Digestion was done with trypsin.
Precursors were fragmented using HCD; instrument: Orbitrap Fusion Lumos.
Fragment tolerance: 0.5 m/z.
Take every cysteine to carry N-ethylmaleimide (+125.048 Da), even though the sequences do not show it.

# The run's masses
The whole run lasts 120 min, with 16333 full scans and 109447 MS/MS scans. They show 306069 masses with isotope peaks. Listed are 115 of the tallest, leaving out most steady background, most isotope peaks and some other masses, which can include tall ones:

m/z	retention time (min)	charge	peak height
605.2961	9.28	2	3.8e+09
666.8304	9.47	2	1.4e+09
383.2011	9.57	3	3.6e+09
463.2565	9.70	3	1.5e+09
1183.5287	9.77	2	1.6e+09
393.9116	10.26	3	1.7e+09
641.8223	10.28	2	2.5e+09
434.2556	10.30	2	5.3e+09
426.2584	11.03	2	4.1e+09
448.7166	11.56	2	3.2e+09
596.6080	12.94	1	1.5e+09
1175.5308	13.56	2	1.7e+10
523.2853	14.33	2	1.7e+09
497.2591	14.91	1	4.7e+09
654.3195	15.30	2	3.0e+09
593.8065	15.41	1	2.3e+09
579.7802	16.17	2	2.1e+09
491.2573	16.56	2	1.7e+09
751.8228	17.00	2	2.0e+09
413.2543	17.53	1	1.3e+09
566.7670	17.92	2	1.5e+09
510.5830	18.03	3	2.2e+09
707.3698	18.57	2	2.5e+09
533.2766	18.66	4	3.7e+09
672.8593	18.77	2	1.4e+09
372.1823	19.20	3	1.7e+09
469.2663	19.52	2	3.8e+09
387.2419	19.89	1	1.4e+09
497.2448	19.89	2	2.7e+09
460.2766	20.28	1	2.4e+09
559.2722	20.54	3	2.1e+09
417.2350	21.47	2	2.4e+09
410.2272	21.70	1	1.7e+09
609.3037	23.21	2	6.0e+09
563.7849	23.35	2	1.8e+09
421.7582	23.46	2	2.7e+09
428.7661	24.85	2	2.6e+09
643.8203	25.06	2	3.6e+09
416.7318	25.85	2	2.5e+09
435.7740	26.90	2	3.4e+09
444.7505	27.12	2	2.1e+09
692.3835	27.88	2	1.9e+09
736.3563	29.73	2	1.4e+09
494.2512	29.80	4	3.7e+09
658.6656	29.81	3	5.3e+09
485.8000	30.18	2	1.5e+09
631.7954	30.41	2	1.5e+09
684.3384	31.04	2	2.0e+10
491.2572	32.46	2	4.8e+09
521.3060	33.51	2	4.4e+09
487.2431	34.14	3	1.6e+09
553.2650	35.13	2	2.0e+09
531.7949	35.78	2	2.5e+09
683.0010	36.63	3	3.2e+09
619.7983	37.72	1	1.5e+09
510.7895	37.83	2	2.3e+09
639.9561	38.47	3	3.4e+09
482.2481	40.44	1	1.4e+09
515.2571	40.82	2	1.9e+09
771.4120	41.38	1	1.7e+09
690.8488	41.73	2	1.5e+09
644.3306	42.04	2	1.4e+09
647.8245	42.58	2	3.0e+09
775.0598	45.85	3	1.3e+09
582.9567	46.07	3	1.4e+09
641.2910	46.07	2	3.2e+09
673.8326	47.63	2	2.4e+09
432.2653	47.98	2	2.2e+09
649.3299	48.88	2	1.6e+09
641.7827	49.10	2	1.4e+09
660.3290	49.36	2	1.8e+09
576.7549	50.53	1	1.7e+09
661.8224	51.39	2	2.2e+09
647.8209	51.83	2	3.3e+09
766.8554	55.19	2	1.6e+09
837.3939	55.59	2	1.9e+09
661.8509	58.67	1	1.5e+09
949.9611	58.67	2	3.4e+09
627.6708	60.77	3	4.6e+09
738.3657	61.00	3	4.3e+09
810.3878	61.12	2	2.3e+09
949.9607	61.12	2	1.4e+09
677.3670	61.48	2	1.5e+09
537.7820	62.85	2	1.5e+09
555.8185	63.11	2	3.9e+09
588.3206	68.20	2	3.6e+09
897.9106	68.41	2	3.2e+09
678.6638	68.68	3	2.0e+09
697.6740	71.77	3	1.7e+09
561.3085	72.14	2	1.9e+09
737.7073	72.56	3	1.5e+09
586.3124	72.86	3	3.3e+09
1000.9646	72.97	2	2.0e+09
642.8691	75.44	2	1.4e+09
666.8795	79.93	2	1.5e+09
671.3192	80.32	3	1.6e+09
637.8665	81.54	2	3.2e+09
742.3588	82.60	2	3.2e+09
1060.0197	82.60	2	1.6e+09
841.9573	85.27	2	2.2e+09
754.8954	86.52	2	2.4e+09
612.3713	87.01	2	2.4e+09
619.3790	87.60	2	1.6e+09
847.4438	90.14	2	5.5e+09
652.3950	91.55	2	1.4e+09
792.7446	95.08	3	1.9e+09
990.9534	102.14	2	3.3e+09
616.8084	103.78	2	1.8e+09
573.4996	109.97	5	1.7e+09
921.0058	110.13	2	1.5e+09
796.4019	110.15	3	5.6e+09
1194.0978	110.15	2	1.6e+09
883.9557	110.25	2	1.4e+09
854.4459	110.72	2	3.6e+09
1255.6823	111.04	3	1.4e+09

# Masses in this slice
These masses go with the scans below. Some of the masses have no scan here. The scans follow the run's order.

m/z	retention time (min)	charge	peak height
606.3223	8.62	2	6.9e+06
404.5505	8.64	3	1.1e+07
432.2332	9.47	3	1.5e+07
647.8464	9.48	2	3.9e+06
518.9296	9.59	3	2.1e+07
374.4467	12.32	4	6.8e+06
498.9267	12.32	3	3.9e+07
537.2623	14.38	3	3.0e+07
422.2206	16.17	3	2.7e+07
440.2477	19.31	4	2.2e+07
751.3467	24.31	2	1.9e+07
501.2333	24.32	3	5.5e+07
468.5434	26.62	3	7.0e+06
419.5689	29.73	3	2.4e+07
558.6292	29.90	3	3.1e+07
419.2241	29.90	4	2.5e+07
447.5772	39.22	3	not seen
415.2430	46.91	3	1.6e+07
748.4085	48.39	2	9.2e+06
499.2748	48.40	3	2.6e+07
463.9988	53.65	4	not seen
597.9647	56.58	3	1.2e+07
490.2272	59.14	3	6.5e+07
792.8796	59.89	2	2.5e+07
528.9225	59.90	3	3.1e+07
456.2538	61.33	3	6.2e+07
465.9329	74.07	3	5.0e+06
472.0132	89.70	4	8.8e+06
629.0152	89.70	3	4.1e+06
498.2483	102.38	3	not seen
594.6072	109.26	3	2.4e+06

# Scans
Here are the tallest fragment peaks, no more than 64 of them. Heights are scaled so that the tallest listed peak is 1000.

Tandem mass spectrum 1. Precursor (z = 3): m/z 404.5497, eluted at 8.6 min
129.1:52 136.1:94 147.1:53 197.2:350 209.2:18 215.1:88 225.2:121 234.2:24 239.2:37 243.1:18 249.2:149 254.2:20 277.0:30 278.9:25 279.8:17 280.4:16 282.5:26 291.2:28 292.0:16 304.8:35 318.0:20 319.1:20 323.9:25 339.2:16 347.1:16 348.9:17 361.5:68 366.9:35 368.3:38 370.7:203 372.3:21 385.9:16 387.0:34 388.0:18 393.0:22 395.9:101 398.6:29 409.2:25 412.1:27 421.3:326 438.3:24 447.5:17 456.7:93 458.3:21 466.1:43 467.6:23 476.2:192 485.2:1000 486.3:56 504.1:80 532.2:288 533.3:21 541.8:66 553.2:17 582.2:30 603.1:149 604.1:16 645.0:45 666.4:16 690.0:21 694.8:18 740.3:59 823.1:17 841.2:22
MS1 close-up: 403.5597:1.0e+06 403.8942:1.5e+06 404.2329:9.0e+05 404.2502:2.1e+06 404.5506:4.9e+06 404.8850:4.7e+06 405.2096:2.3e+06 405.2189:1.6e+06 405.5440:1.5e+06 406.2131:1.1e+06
Fragment annotation: [(147.1, "y1"), (504.1, "y5"), (603.1, "y6"), (740.3, "y7"), (370.7, "y7²⁺"), (841.2, "y8"), (421.3, "y8²⁺"), (456.7, "y9²⁺"), (485.2, "y10²⁺"), (541.8, "y11²⁺"), (387.0, "y4-H2O"), (476.2, "y10-H2O²⁺"), (225.2, "b2-H2O"), (215.1, "a2"), (604.1, "y6 isotope")]
Proposed peptides: {"ELGATHVVNGSK": 0.99}

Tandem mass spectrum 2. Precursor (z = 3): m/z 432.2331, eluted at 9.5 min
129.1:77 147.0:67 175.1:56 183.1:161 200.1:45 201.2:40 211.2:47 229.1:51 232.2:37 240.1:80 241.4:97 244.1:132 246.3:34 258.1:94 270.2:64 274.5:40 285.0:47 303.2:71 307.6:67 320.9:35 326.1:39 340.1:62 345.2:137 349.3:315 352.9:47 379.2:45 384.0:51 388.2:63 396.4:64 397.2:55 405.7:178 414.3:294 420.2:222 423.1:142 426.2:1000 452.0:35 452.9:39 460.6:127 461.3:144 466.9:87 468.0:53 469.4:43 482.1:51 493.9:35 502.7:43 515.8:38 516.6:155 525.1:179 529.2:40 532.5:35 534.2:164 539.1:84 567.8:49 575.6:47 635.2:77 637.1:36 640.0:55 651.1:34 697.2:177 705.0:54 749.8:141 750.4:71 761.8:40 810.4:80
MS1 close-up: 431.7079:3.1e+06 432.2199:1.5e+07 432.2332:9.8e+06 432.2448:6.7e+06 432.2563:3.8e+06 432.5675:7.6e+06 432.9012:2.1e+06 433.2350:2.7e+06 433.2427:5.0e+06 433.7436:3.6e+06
Fragment annotation: [(175.1, "y1"), (345.2, "y3"), (482.1, "y4"), (241.4, "y4²⁺"), (539.1, "y5"), (697.2, "y7"), (349.3, "y7²⁺"), (810.4, "y8"), (405.7, "y8²⁺"), (534.2, "y10²⁺"), (200.1, "a2"), (426.2, "p-H2O³⁺")]
Proposed peptides: {"QVEQLGTGHAVR": 0.99}

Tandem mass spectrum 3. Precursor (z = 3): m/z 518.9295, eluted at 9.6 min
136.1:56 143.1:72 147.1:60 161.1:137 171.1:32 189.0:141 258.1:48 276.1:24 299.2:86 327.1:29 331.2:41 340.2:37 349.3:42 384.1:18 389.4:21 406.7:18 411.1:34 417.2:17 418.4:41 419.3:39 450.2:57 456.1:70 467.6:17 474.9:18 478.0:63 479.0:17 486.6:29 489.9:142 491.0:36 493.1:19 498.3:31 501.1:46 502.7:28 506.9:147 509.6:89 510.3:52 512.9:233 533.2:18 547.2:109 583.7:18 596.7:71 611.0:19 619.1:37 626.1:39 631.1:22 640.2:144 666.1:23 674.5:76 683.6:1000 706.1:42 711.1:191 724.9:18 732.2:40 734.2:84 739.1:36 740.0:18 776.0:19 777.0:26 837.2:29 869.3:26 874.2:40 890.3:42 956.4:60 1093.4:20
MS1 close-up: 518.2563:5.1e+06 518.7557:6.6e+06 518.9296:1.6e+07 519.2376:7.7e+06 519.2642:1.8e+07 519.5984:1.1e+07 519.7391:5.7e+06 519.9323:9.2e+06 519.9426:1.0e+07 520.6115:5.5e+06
Fragment annotation: [(147.1, "y1"), (732.2, "y6"), (869.3, "y7"), (956.4, "y8"), (1093.4, "y9"), (547.2, "y9²⁺"), (596.7, "y10²⁺"), (683.6, "y12²⁺"), (734.2, "y13²⁺"), (189.0, "b2"), (171.1, "b2-H2O"), (161.1, "a2"), (489.9, "y13³⁺ or y4"), (640.2, "y11²⁺ or b12²⁺"), (512.9, "p-H2O³⁺")]
Proposed peptides: {"STSSVHSHLETLEK": 0.99}

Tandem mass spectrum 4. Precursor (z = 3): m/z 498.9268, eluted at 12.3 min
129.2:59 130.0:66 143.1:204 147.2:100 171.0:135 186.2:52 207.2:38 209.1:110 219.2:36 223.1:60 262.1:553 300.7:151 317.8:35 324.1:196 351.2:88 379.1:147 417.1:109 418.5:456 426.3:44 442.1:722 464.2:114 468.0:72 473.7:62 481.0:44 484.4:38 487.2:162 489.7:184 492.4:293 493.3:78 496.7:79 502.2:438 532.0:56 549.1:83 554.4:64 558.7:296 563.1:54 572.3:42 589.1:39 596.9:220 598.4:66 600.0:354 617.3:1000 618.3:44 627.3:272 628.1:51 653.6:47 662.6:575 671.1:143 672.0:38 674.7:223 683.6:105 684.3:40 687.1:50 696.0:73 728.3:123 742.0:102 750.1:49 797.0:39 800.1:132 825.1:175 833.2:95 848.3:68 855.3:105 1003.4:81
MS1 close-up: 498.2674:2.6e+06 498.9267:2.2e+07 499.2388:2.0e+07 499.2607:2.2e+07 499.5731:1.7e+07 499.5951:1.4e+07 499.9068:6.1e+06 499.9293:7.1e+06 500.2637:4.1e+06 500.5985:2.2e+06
Fragment annotation: [(147.2, "y1"), (262.1, "y2"), (324.1, "y6²⁺"), (833.2, "y8"), (473.7, "y9²⁺"), (1003.4, "y10"), (502.2, "y10²⁺"), (558.7, "y11²⁺"), (627.3, "y12²⁺"), (418.5, "y12³⁺"), (662.6, "y13²⁺"), (442.1, "y13³⁺"), (171.0, "b2"), (379.1, "b4"), (492.4, "b5"), (549.1, "b6"), (848.3, "b9"), (617.3, "b13²⁺"), (674.7, "b14²⁺"), (130.0, "y1-NH3"), (572.3, "y5-H2O"), (143.1, "a2"), (464.2, "a5"), (351.2, "b8-H2O²⁺ or a4"), (417.1, "y8²⁺ or y4-NH3"), (493.3, "b5 isotope")]
Proposed peptides: {"GIAHIGIGEGRGDDK": 0.99}

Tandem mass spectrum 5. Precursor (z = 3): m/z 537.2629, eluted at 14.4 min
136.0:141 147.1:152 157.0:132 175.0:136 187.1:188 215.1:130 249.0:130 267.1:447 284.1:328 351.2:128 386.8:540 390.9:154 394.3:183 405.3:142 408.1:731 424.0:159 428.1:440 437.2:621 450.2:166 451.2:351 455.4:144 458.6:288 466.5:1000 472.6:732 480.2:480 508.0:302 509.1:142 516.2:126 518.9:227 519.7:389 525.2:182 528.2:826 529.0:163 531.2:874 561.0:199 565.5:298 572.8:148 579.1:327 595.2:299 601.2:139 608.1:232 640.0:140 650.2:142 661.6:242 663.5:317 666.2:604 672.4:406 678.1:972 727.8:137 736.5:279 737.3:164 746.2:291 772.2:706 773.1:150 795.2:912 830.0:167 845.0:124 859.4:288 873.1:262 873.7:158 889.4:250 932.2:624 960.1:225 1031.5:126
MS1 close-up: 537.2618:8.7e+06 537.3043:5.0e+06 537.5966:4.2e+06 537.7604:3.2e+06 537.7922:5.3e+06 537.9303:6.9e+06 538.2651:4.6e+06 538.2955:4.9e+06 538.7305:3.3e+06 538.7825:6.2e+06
Fragment annotation: [(175.0, "y1"), (480.2, "y4"), (595.2, "y5"), (666.2, "y6"), (795.2, "y7"), (932.2, "y8"), (466.5, "y8²⁺"), (1031.5, "y9"), (516.2, "y9²⁺"), (572.8, "y10²⁺"), (608.1, "y11²⁺"), (672.4, "y12²⁺"), (267.1, "b2"), (579.1, "b5"), (678.1, "b6"), (408.1, "b7²⁺"), (472.6, "b8²⁺"), (508.0, "b9²⁺"), (565.5, "b10²⁺"), (601.2, "b11²⁺"), (157.0, "y1-H2O"), (249.0, "b2-H2O"), (650.2, "a6"), (531.2, "p-H2O³⁺"), (136.0, "imm. Y")]
Proposed peptides: {"HEQALVHEADAYAR": 0.99}

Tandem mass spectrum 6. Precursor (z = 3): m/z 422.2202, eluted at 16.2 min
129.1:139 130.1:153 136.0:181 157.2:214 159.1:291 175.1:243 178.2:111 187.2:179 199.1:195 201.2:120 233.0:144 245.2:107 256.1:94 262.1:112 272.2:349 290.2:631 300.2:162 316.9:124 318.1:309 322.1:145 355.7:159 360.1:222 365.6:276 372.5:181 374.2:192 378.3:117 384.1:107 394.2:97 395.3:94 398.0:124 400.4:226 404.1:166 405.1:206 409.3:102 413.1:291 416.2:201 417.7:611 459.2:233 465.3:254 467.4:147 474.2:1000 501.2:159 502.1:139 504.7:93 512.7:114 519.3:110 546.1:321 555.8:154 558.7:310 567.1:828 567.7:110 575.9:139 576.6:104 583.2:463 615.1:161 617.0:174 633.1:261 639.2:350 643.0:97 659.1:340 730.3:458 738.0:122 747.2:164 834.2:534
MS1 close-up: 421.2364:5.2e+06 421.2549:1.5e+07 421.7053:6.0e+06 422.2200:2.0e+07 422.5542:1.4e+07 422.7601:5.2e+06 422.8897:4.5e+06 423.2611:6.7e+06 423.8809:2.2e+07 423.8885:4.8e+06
Fragment annotation: [(459.2, "y4"), (546.1, "y5"), (633.1, "y6"), (747.2, "y7"), (374.2, "y7²⁺"), (834.2, "y8"), (417.7, "y8²⁺"), (474.2, "y9²⁺"), (567.1, "y10²⁺"), (318.1, "b2"), (413.1, "b3-H2O"), (290.2, "a2"), (316.9, "y6²⁺ or b5²⁺"), (360.1, "y3 or b6²⁺"), (416.2, "p-H2O³⁺"), (159.1, "imm. W")]
Proposed peptides: {"MWLSNSSVGRK": 0.99}

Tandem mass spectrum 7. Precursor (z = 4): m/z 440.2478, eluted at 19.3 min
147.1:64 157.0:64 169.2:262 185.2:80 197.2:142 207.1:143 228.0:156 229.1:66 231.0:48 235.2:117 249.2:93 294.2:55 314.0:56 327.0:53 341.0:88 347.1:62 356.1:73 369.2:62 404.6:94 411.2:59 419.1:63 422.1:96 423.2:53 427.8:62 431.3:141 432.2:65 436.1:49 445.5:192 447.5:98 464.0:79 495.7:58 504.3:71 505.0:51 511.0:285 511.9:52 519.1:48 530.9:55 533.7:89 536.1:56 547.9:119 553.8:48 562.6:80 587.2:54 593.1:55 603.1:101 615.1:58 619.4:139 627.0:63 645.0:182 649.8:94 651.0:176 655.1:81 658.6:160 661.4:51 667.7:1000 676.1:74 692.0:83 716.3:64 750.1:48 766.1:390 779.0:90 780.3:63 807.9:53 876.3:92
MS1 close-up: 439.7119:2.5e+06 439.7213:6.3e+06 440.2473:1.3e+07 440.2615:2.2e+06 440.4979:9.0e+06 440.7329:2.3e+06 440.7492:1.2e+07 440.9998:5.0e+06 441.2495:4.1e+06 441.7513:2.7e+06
Fragment annotation: [(147.1, "y1"), (294.2, "y2"), (593.1, "y5"), (876.3, "y8"), (619.4, "y11²⁺"), (667.7, "y12²⁺"), (766.1, "y14²⁺"), (511.0, "y14³⁺"), (228.0, "b2"), (533.7, "b10²⁺"), (504.3, "b5-NH3")]
Proposed peptides: {"VKPVPHSHPSVEGIFK": 0.99}

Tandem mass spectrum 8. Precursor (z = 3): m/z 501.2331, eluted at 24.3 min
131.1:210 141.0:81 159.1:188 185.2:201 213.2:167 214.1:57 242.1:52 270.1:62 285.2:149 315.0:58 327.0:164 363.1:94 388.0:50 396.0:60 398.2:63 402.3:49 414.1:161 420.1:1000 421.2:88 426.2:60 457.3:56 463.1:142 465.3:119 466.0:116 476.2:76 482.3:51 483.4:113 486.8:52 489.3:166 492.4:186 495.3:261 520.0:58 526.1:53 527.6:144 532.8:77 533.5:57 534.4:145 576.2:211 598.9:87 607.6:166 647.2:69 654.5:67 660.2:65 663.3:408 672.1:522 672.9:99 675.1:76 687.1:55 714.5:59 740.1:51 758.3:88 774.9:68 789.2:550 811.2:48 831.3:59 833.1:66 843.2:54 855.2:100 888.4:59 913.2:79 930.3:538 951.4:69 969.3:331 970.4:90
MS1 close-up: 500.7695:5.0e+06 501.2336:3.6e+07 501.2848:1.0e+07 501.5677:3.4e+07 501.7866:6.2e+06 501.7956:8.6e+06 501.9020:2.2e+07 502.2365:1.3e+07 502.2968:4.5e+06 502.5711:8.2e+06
Fragment annotation: [(363.1, "y3"), (420.1, "y4"), (647.2, "y6"), (930.3, "y9"), (466.0, "y9²⁺"), (534.4, "y10²⁺"), (607.6, "y11²⁺"), (672.1, "y12²⁺"), (159.1, "b2"), (855.2, "b8"), (969.3, "b9"), (598.9, "y11-H2O²⁺"), (663.3, "y12-H2O²⁺"), (141.0, "b2-H2O"), (951.4, "b9-H2O"), (131.1, "a2"), (495.3, "p-H2O³⁺"), (421.2, "y4 isotope"), (970.4, "b9 isotope")]
Proposed peptides: {"GTEFHPGENIGMGR": 0.99}

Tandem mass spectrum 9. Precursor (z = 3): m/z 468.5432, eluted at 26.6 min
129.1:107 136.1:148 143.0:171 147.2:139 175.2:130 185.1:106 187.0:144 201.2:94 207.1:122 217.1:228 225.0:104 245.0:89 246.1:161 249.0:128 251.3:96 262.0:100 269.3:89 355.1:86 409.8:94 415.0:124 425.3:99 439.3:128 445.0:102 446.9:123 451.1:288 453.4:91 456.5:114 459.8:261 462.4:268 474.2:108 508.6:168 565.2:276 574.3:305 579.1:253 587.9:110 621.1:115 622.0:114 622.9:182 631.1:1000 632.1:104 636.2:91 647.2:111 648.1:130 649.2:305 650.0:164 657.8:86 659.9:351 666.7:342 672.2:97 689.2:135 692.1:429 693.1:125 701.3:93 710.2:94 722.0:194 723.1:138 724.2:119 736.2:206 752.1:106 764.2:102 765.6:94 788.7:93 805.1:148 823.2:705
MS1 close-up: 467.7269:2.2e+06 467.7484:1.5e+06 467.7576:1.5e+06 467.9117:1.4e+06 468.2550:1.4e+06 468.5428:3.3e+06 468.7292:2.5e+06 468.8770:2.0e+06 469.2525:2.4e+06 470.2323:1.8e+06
Fragment annotation: [(147.2, "y1"), (262.0, "y2"), (574.3, "y9²⁺"), (631.1, "y10²⁺"), (666.7, "y11²⁺"), (143.0, "b2"), (129.1, "y1-H2O or b3²⁺")]
Proposed peptides: {"AANMDHAHFFDK": 0.99}

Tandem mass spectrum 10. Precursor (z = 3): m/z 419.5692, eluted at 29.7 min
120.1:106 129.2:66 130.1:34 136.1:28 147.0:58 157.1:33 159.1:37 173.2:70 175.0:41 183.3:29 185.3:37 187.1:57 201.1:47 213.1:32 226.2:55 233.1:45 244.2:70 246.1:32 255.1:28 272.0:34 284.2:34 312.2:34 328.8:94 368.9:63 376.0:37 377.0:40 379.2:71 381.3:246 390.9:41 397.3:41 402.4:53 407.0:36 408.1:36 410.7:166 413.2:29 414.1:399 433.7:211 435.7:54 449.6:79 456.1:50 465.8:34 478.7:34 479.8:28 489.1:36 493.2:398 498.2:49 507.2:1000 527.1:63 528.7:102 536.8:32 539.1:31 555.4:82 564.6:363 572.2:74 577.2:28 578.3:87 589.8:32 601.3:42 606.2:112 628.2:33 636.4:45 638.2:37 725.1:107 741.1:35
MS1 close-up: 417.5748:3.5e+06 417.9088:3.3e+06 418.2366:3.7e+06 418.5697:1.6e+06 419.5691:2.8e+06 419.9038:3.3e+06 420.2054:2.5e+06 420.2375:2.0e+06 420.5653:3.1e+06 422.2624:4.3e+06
Fragment annotation: [(147.0, "y1"), (601.3, "y5"), (493.2, "y8²⁺"), (381.3, "y9³⁺"), (272.0, "b2"), (328.8, "b5²⁺"), (433.7, "b7²⁺"), (507.2, "b8²⁺"), (120.1, "imm. F")]
Proposed peptides: {"DRPMRPLFPK": 0.99}

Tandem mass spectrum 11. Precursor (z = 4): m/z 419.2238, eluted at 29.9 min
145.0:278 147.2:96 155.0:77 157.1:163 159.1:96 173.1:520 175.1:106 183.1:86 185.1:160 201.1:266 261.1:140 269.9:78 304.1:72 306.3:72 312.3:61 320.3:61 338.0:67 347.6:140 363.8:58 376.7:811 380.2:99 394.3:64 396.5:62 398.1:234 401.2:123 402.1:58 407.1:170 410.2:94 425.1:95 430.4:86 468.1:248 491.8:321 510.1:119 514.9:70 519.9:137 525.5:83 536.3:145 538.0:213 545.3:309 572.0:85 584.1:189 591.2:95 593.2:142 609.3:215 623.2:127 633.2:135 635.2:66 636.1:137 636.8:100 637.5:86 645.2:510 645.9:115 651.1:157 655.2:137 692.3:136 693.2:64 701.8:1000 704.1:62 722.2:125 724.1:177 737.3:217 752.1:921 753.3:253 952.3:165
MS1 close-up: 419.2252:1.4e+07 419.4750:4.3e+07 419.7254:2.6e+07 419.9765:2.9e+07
Fragment annotation: [(261.1, "y3"), (398.1, "y4"), (584.1, "y5"), (655.2, "y6"), (752.1, "y7"), (376.7, "y7²⁺"), (952.3, "y9"), (545.3, "y10²⁺"), (363.8, "y10³⁺"), (645.2, "y12²⁺"), (701.8, "y13²⁺"), (737.3, "y14²⁺"), (491.8, "y14³⁺"), (201.1, "b2"), (722.2, "b7"), (380.2, "y4-H2O"), (173.1, "a2"), (510.1, "b10²⁺ or b15³⁺"), (159.1, "imm. W"), (753.3, "y7 isotope")]
Proposed peptides: {"VTALAEHSIPAWHGGK": 0.99}

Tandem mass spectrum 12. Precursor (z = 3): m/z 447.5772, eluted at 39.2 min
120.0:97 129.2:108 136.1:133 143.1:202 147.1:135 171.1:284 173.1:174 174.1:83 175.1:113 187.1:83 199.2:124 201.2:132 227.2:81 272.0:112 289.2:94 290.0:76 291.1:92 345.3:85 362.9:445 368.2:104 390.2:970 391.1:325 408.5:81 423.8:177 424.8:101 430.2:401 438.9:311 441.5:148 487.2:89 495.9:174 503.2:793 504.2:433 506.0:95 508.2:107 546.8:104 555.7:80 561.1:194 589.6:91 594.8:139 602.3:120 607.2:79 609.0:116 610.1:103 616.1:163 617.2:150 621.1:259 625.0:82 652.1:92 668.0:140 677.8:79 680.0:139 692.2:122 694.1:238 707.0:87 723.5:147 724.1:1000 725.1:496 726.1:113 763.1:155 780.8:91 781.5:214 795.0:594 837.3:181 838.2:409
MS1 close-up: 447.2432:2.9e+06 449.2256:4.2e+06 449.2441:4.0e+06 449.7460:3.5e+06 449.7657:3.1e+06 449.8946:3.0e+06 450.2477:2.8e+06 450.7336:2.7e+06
Fragment annotation: [(175.1, "y1"), (289.2, "y2"), (390.2, "y3"), (503.2, "y4"), (616.1, "y5"), (368.2, "b3"), (495.9, "b4"), (724.1, "b6"), (362.9, "b6²⁺"), (837.3, "b7"), (391.1, "y3 isotope"), (725.1, "b6 isotope")]
Proposed peptides: {"VMHQLDILTNR via the M+1 peak": 0.99}

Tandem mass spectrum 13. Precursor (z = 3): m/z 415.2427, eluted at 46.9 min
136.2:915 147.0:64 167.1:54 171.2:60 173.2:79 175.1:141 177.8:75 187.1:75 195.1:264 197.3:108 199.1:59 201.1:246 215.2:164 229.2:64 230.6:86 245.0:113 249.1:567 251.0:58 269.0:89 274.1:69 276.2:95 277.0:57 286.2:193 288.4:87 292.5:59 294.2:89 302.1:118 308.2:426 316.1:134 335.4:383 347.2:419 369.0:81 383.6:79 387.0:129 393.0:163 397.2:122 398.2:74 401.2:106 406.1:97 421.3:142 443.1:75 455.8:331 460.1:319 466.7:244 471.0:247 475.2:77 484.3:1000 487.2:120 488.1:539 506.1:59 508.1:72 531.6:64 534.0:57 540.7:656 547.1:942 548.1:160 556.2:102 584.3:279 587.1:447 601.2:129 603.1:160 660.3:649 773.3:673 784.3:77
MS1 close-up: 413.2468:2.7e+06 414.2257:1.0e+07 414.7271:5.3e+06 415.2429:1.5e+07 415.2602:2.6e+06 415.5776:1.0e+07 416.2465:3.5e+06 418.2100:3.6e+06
Fragment annotation: [(175.1, "y1"), (276.2, "y2"), (347.2, "y3"), (460.1, "y4"), (230.6, "y4²⁺"), (547.1, "y5"), (274.1, "y5²⁺"), (660.3, "y6"), (773.3, "y7"), (387.0, "y7²⁺"), (455.8, "y8²⁺"), (484.3, "y9²⁺"), (540.7, "y10²⁺"), (471.0, "b4"), (584.3, "b5"), (292.5, "b5²⁺"), (784.3, "b7"), (393.0, "b7²⁺"), (383.6, "b7-H2O²⁺"), (249.1, "a2"), (548.1, "y5 isotope")]
Proposed peptides: {"YIGHLISLATR": 0.99}

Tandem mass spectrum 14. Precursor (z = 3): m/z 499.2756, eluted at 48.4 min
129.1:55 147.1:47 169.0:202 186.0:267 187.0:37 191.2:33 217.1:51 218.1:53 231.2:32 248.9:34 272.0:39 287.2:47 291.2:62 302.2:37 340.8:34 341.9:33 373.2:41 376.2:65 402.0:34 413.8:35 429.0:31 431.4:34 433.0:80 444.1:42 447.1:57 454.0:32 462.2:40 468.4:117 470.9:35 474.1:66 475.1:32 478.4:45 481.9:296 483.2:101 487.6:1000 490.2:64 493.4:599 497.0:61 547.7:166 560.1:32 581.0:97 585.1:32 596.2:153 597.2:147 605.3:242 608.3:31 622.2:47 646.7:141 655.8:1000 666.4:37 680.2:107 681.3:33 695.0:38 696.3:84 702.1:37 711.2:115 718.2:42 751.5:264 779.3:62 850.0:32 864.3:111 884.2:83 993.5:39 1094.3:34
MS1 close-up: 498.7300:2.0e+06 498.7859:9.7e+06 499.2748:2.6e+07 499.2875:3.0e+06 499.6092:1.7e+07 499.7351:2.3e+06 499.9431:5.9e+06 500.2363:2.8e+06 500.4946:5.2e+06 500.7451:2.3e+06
Fragment annotation: [(147.1, "y1"), (218.1, "y2"), (444.1, "y4"), (581.0, "y5"), (680.2, "y6"), (751.5, "y7"), (376.2, "y7²⁺"), (864.3, "y8"), (433.0, "y8²⁺"), (993.5, "y9"), (547.7, "y10²⁺"), (605.3, "y11²⁺"), (655.8, "y12²⁺"), (186.0, "b2"), (402.0, "b4"), (373.2, "b7²⁺"), (596.2, "y11-H2O²⁺"), (646.7, "y12-H2O²⁺"), (711.2, "y13-NH3²⁺ or y13-H2O²⁺"), (493.4, "p-H2O³⁺"), (681.3, "y6 isotope")]
Proposed peptides: {"GQTDTEIAVHLIAK": 0.99}

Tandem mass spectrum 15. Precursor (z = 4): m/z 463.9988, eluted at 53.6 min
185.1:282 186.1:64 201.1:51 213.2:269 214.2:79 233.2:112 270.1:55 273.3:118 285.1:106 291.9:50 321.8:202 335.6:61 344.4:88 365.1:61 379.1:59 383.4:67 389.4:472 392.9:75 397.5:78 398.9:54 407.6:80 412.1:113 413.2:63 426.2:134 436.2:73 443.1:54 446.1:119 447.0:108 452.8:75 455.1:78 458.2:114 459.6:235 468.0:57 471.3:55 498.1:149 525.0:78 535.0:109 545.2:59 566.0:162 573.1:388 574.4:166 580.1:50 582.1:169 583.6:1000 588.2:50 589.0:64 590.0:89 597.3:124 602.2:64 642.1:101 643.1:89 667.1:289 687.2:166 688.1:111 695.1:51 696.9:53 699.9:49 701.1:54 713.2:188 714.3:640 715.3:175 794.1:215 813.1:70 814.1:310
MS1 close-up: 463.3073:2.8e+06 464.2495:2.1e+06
Fragment annotation: [(412.1, "y4"), (525.0, "y5"), (582.1, "y6"), (535.0, "y10²⁺"), (583.6, "y11²⁺"), (389.4, "y11³⁺"), (714.3, "y13²⁺"), (270.1, "b2"), (185.1, "b3²⁺"), (426.2, "b4"), (573.1, "b5"), (687.2, "b6")]
Proposed peptides: {"IRVGFNPDEEIGLGAHK via the M+1 peak": 0.99}

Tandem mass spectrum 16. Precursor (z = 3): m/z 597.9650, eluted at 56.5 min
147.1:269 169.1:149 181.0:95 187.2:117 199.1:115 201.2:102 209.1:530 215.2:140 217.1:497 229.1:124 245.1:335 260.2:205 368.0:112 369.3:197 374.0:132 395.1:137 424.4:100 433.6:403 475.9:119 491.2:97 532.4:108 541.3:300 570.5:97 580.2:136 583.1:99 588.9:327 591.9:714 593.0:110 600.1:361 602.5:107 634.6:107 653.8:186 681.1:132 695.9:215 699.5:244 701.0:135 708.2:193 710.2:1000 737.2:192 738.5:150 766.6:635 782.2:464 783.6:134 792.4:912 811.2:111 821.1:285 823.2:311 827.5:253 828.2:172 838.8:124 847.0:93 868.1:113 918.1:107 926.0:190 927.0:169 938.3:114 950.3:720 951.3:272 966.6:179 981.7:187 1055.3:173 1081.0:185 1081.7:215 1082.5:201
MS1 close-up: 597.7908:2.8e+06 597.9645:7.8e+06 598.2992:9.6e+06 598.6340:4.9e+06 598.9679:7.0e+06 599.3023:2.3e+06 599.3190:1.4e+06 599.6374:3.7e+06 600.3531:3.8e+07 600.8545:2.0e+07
Fragment annotation: [(147.1, "y1"), (260.2, "y2"), (187.2, "y3²⁺"), (369.3, "y7²⁺"), (433.6, "y8²⁺"), (699.5, "y12²⁺"), (792.4, "y13²⁺"), (209.1, "b2"), (395.1, "b3"), (1055.3, "b8"), (653.8, "b11²⁺"), (710.2, "b12²⁺"), (766.6, "b13²⁺"), (823.2, "b14²⁺"), (181.0, "a2"), (591.9, "p-H2O³⁺")]
Proposed peptides: {"HAWDWTEEHGGIILK": 0.99}

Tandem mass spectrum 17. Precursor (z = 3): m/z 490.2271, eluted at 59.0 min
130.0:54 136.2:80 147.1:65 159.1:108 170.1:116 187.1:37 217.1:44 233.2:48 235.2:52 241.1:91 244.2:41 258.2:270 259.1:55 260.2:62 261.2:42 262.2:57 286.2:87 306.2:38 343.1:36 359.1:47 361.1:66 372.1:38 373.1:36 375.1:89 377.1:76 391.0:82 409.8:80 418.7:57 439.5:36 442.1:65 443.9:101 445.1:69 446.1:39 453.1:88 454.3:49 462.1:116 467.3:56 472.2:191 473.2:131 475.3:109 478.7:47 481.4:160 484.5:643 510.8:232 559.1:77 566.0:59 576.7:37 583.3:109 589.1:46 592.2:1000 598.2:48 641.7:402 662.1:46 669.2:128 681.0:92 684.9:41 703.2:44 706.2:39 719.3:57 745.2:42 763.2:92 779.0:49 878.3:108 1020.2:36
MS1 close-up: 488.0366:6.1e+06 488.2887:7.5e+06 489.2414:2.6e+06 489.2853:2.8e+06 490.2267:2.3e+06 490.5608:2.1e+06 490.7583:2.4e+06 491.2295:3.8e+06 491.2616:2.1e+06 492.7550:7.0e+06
Fragment annotation: [(306.2, "y2"), (453.1, "y3"), (681.0, "y5"), (409.8, "y6²⁺"), (467.3, "y7²⁺"), (510.8, "y8²⁺"), (592.2, "y9²⁺"), (641.7, "y10²⁺"), (286.2, "b2"), (583.3, "y9-H2O²⁺"), (258.2, "a2"), (484.5, "p-H2O³⁺"), (136.2, "imm. Y"), (159.1, "imm. W")]
Proposed peptides: {"WVYSDHDIFMR": 0.99}

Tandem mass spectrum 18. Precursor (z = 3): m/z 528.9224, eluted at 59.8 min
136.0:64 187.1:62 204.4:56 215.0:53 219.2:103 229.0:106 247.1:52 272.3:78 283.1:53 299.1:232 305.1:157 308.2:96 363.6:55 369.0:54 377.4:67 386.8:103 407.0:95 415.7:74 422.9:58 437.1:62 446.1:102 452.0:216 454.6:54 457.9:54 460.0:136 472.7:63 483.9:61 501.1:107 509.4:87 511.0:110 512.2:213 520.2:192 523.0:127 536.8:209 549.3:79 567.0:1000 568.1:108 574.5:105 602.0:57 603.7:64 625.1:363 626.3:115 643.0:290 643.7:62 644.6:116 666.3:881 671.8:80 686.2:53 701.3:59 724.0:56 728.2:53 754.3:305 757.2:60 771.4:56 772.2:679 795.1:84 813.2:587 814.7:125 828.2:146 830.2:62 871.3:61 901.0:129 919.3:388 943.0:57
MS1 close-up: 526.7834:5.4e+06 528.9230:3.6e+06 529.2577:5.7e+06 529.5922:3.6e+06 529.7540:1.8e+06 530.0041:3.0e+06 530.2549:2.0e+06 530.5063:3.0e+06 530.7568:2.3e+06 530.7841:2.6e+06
Fragment annotation: [(305.1, "y3"), (452.0, "y4"), (567.0, "y5"), (666.3, "y6"), (813.2, "y7"), (407.0, "y7²⁺"), (728.2, "y12²⁺"), (643.0, "b5"), (772.2, "b6"), (386.8, "b6²⁺"), (919.3, "b7"), (460.0, "b7²⁺"), (509.4, "b8²⁺"), (512.2, "b4-H2O"), (625.1, "b5-H2O"), (501.1, "b8-NH3²⁺ or b8-H2O²⁺"), (523.0, "p-H2O³⁺"), (568.1, "y5 isotope"), (626.3, "b5-H2O isotope")]
Proposed peptides: {"EDREIEFVDFTGK": 0.99}

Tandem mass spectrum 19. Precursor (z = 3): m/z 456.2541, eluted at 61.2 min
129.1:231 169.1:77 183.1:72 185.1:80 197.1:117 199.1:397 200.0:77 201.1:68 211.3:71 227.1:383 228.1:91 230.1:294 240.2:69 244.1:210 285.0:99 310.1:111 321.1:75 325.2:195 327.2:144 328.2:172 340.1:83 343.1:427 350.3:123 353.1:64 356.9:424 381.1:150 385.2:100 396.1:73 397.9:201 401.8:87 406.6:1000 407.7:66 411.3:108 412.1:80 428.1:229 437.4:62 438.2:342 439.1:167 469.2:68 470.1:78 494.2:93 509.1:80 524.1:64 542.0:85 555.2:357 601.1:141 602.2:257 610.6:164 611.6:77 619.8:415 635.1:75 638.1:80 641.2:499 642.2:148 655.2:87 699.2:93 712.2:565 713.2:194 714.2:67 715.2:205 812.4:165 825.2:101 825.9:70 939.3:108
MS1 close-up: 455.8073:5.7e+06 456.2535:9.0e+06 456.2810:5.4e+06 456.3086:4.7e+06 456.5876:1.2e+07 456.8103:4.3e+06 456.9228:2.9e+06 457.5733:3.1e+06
Fragment annotation: [(244.1, "y2"), (381.1, "y3"), (494.2, "y4"), (641.2, "y5"), (321.1, "y5²⁺"), (712.2, "y6"), (356.9, "y6²⁺"), (939.3, "y8"), (470.1, "y8²⁺"), (555.2, "y10²⁺"), (619.8, "y11²⁺"), (129.1, "b2"), (428.1, "b5"), (542.0, "b6"), (328.2, "b7²⁺"), (524.1, "b6-H2O"), (230.1, "a3"), (655.2, "b7 or y12²⁺"), (642.2, "y5 isotope"), (713.2, "y6 isotope")]
Proposed peptides: {"GAEGLNIAFLHPK": 0.99}

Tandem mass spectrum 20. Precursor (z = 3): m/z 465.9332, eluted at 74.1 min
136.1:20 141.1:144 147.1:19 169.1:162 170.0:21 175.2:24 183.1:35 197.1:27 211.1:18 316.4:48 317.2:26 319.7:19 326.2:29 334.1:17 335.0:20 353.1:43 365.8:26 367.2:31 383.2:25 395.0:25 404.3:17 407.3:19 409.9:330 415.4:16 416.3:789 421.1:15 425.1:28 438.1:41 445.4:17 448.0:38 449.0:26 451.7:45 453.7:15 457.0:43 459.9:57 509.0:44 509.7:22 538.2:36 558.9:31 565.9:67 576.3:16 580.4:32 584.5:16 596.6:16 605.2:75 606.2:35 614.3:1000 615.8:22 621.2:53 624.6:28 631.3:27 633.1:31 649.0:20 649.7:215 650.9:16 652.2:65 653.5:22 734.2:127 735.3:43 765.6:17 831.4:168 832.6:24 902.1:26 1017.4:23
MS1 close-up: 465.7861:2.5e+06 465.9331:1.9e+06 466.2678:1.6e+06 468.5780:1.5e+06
Fragment annotation: [(425.1, "y3"), (538.2, "y4"), (652.2, "y5"), (383.2, "y6²⁺"), (451.7, "y7²⁺"), (1017.4, "y8"), (565.9, "y9²⁺"), (614.3, "y10²⁺"), (409.9, "y10³⁺"), (649.7, "y11²⁺"), (169.1, "b2"), (631.3, "b6"), (141.1, "a2")]
Proposed peptides: {"PAPLDHINLHIR": 0.99}

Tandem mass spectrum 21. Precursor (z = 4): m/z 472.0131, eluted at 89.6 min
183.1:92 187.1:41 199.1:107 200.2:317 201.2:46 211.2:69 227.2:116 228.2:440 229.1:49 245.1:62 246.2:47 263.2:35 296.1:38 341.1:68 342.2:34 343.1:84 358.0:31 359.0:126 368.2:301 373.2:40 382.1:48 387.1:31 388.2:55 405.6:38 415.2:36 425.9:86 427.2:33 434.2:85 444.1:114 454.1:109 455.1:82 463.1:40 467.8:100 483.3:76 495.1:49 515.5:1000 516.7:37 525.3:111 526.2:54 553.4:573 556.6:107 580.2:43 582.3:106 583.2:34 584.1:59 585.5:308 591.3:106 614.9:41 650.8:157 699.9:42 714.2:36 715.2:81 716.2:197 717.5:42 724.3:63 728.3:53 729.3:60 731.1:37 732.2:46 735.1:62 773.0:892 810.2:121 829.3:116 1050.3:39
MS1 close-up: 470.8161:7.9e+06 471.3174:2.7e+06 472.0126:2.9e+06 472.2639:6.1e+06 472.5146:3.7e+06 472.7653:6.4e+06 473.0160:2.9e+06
Fragment annotation: [(388.2, "y4"), (525.3, "y5"), (368.2, "y7²⁺"), (425.9, "y8²⁺"), (582.3, "y11²⁺"), (650.8, "y12²⁺"), (724.3, "y13²⁺"), (773.0, "y14²⁺"), (829.3, "y15²⁺"), (553.4, "y15³⁺"), (228.2, "b2"), (585.5, "b5"), (454.1, "b8²⁺"), (211.2, "b2-NH3"), (200.2, "a2 or y2-H2O"), (467.8, "p-H2O⁴⁺")]
Proposed peptides: {"INIPFHIAEDPLHAVAK": 0.99}

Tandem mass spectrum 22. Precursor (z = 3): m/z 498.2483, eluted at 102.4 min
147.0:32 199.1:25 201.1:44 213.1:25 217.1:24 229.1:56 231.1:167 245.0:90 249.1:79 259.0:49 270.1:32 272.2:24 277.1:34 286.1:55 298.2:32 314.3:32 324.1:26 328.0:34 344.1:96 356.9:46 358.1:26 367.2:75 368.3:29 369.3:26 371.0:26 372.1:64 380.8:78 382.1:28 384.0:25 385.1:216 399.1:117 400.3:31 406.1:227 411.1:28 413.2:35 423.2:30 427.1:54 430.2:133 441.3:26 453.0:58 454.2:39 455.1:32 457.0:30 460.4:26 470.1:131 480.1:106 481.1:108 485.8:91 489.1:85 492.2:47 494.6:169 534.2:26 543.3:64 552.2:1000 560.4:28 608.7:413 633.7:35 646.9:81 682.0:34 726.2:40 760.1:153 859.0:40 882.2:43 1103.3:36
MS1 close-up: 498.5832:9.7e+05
Fragment annotation: [(147.0, "y1"), (423.2, "y3"), (560.4, "y4"), (380.8, "y6²⁺"), (430.2, "y7²⁺"), (494.6, "y8²⁺"), (552.2, "y9²⁺"), (608.7, "y10²⁺"), (277.1, "b2"), (367.2, "b6²⁺"), (485.8, "y8-H2O²⁺"), (249.1, "a2"), (406.1, "y3-NH3 or y10³⁺")]
Proposed peptides: {"EFIDEVLSHFEK": 0.99}

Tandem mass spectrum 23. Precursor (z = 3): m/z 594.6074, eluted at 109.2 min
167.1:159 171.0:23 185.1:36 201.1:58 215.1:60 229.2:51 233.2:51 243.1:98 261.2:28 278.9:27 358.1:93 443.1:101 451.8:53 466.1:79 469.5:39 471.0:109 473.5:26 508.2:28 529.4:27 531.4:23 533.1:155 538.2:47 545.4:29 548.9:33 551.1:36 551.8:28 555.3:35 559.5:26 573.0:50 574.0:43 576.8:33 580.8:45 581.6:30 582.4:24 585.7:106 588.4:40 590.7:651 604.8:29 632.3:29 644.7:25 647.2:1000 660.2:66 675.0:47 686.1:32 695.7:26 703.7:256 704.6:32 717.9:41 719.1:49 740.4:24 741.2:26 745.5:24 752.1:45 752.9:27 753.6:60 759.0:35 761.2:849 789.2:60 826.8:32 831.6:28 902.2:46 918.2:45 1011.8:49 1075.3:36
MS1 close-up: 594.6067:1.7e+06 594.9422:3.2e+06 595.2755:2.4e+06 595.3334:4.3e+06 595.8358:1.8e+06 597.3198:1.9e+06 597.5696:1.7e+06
Fragment annotation: [(531.4, "y3"), (660.2, "y4"), (789.2, "y5"), (451.8, "y6²⁺"), (533.1, "y7²⁺"), (590.7, "y8²⁺"), (647.2, "y9²⁺"), (703.7, "y10²⁺"), (761.2, "y11²⁺"), (261.2, "b2"), (243.1, "b2-H2O"), (358.1, "b3-H2O"), (471.0, "b4-H2O"), (233.2, "a2"), (443.1, "y6-H2O²⁺ or y6-NH3²⁺")]
Proposed peptides: {"EMDLLDYLEECRK": 0.99}

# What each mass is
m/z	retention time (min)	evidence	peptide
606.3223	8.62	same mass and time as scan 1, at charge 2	ELGATHVVNGSK
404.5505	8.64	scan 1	ELGATHVVNGSK
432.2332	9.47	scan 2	QVEQLGTGHAVR
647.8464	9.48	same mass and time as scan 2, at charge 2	QVEQLGTGHAVR
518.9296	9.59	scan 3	STSSVHSHLETLEK
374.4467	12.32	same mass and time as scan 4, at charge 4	GIAHIGIGEGRGDDK
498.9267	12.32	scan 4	GIAHIGIGEGRGDDK
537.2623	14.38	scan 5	HEQALVHEADAYAR
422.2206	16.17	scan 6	MWLSNSSVGRK
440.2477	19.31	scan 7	VKPVPHSHPSVEGIFK
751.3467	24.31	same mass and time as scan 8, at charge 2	GTEFHPGENIGMGR
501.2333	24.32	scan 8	GTEFHPGENIGMGR
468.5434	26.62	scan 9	AANMDHAHFFDK
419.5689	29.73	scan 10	DRPMRPLFPK
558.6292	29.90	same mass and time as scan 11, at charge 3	VTALAEHSIPAWHGGK
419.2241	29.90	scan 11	VTALAEHSIPAWHGGK
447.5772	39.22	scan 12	VMHQLDILTNR via the M+1 peak
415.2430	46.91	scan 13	YIGHLISLATR
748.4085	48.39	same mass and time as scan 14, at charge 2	GQTDTEIAVHLIAK
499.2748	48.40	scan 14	GQTDTEIAVHLIAK
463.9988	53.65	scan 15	IRVGFNPDEEIGLGAHK via the M+1 peak
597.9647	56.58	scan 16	HAWDWTEEHGGIILK
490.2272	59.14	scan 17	WVYSDHDIFMR
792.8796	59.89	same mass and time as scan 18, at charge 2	EDREIEFVDFTGK
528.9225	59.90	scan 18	EDREIEFVDFTGK
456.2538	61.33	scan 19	GAEGLNIAFLHPK
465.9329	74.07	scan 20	PAPLDHINLHIR
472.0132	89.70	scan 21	INIPFHIAEDPLHAVAK
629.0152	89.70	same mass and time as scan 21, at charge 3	INIPFHIAEDPLHAVAK
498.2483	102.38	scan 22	EFIDEVLSHFEK
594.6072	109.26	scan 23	EMDLLDYLEECRK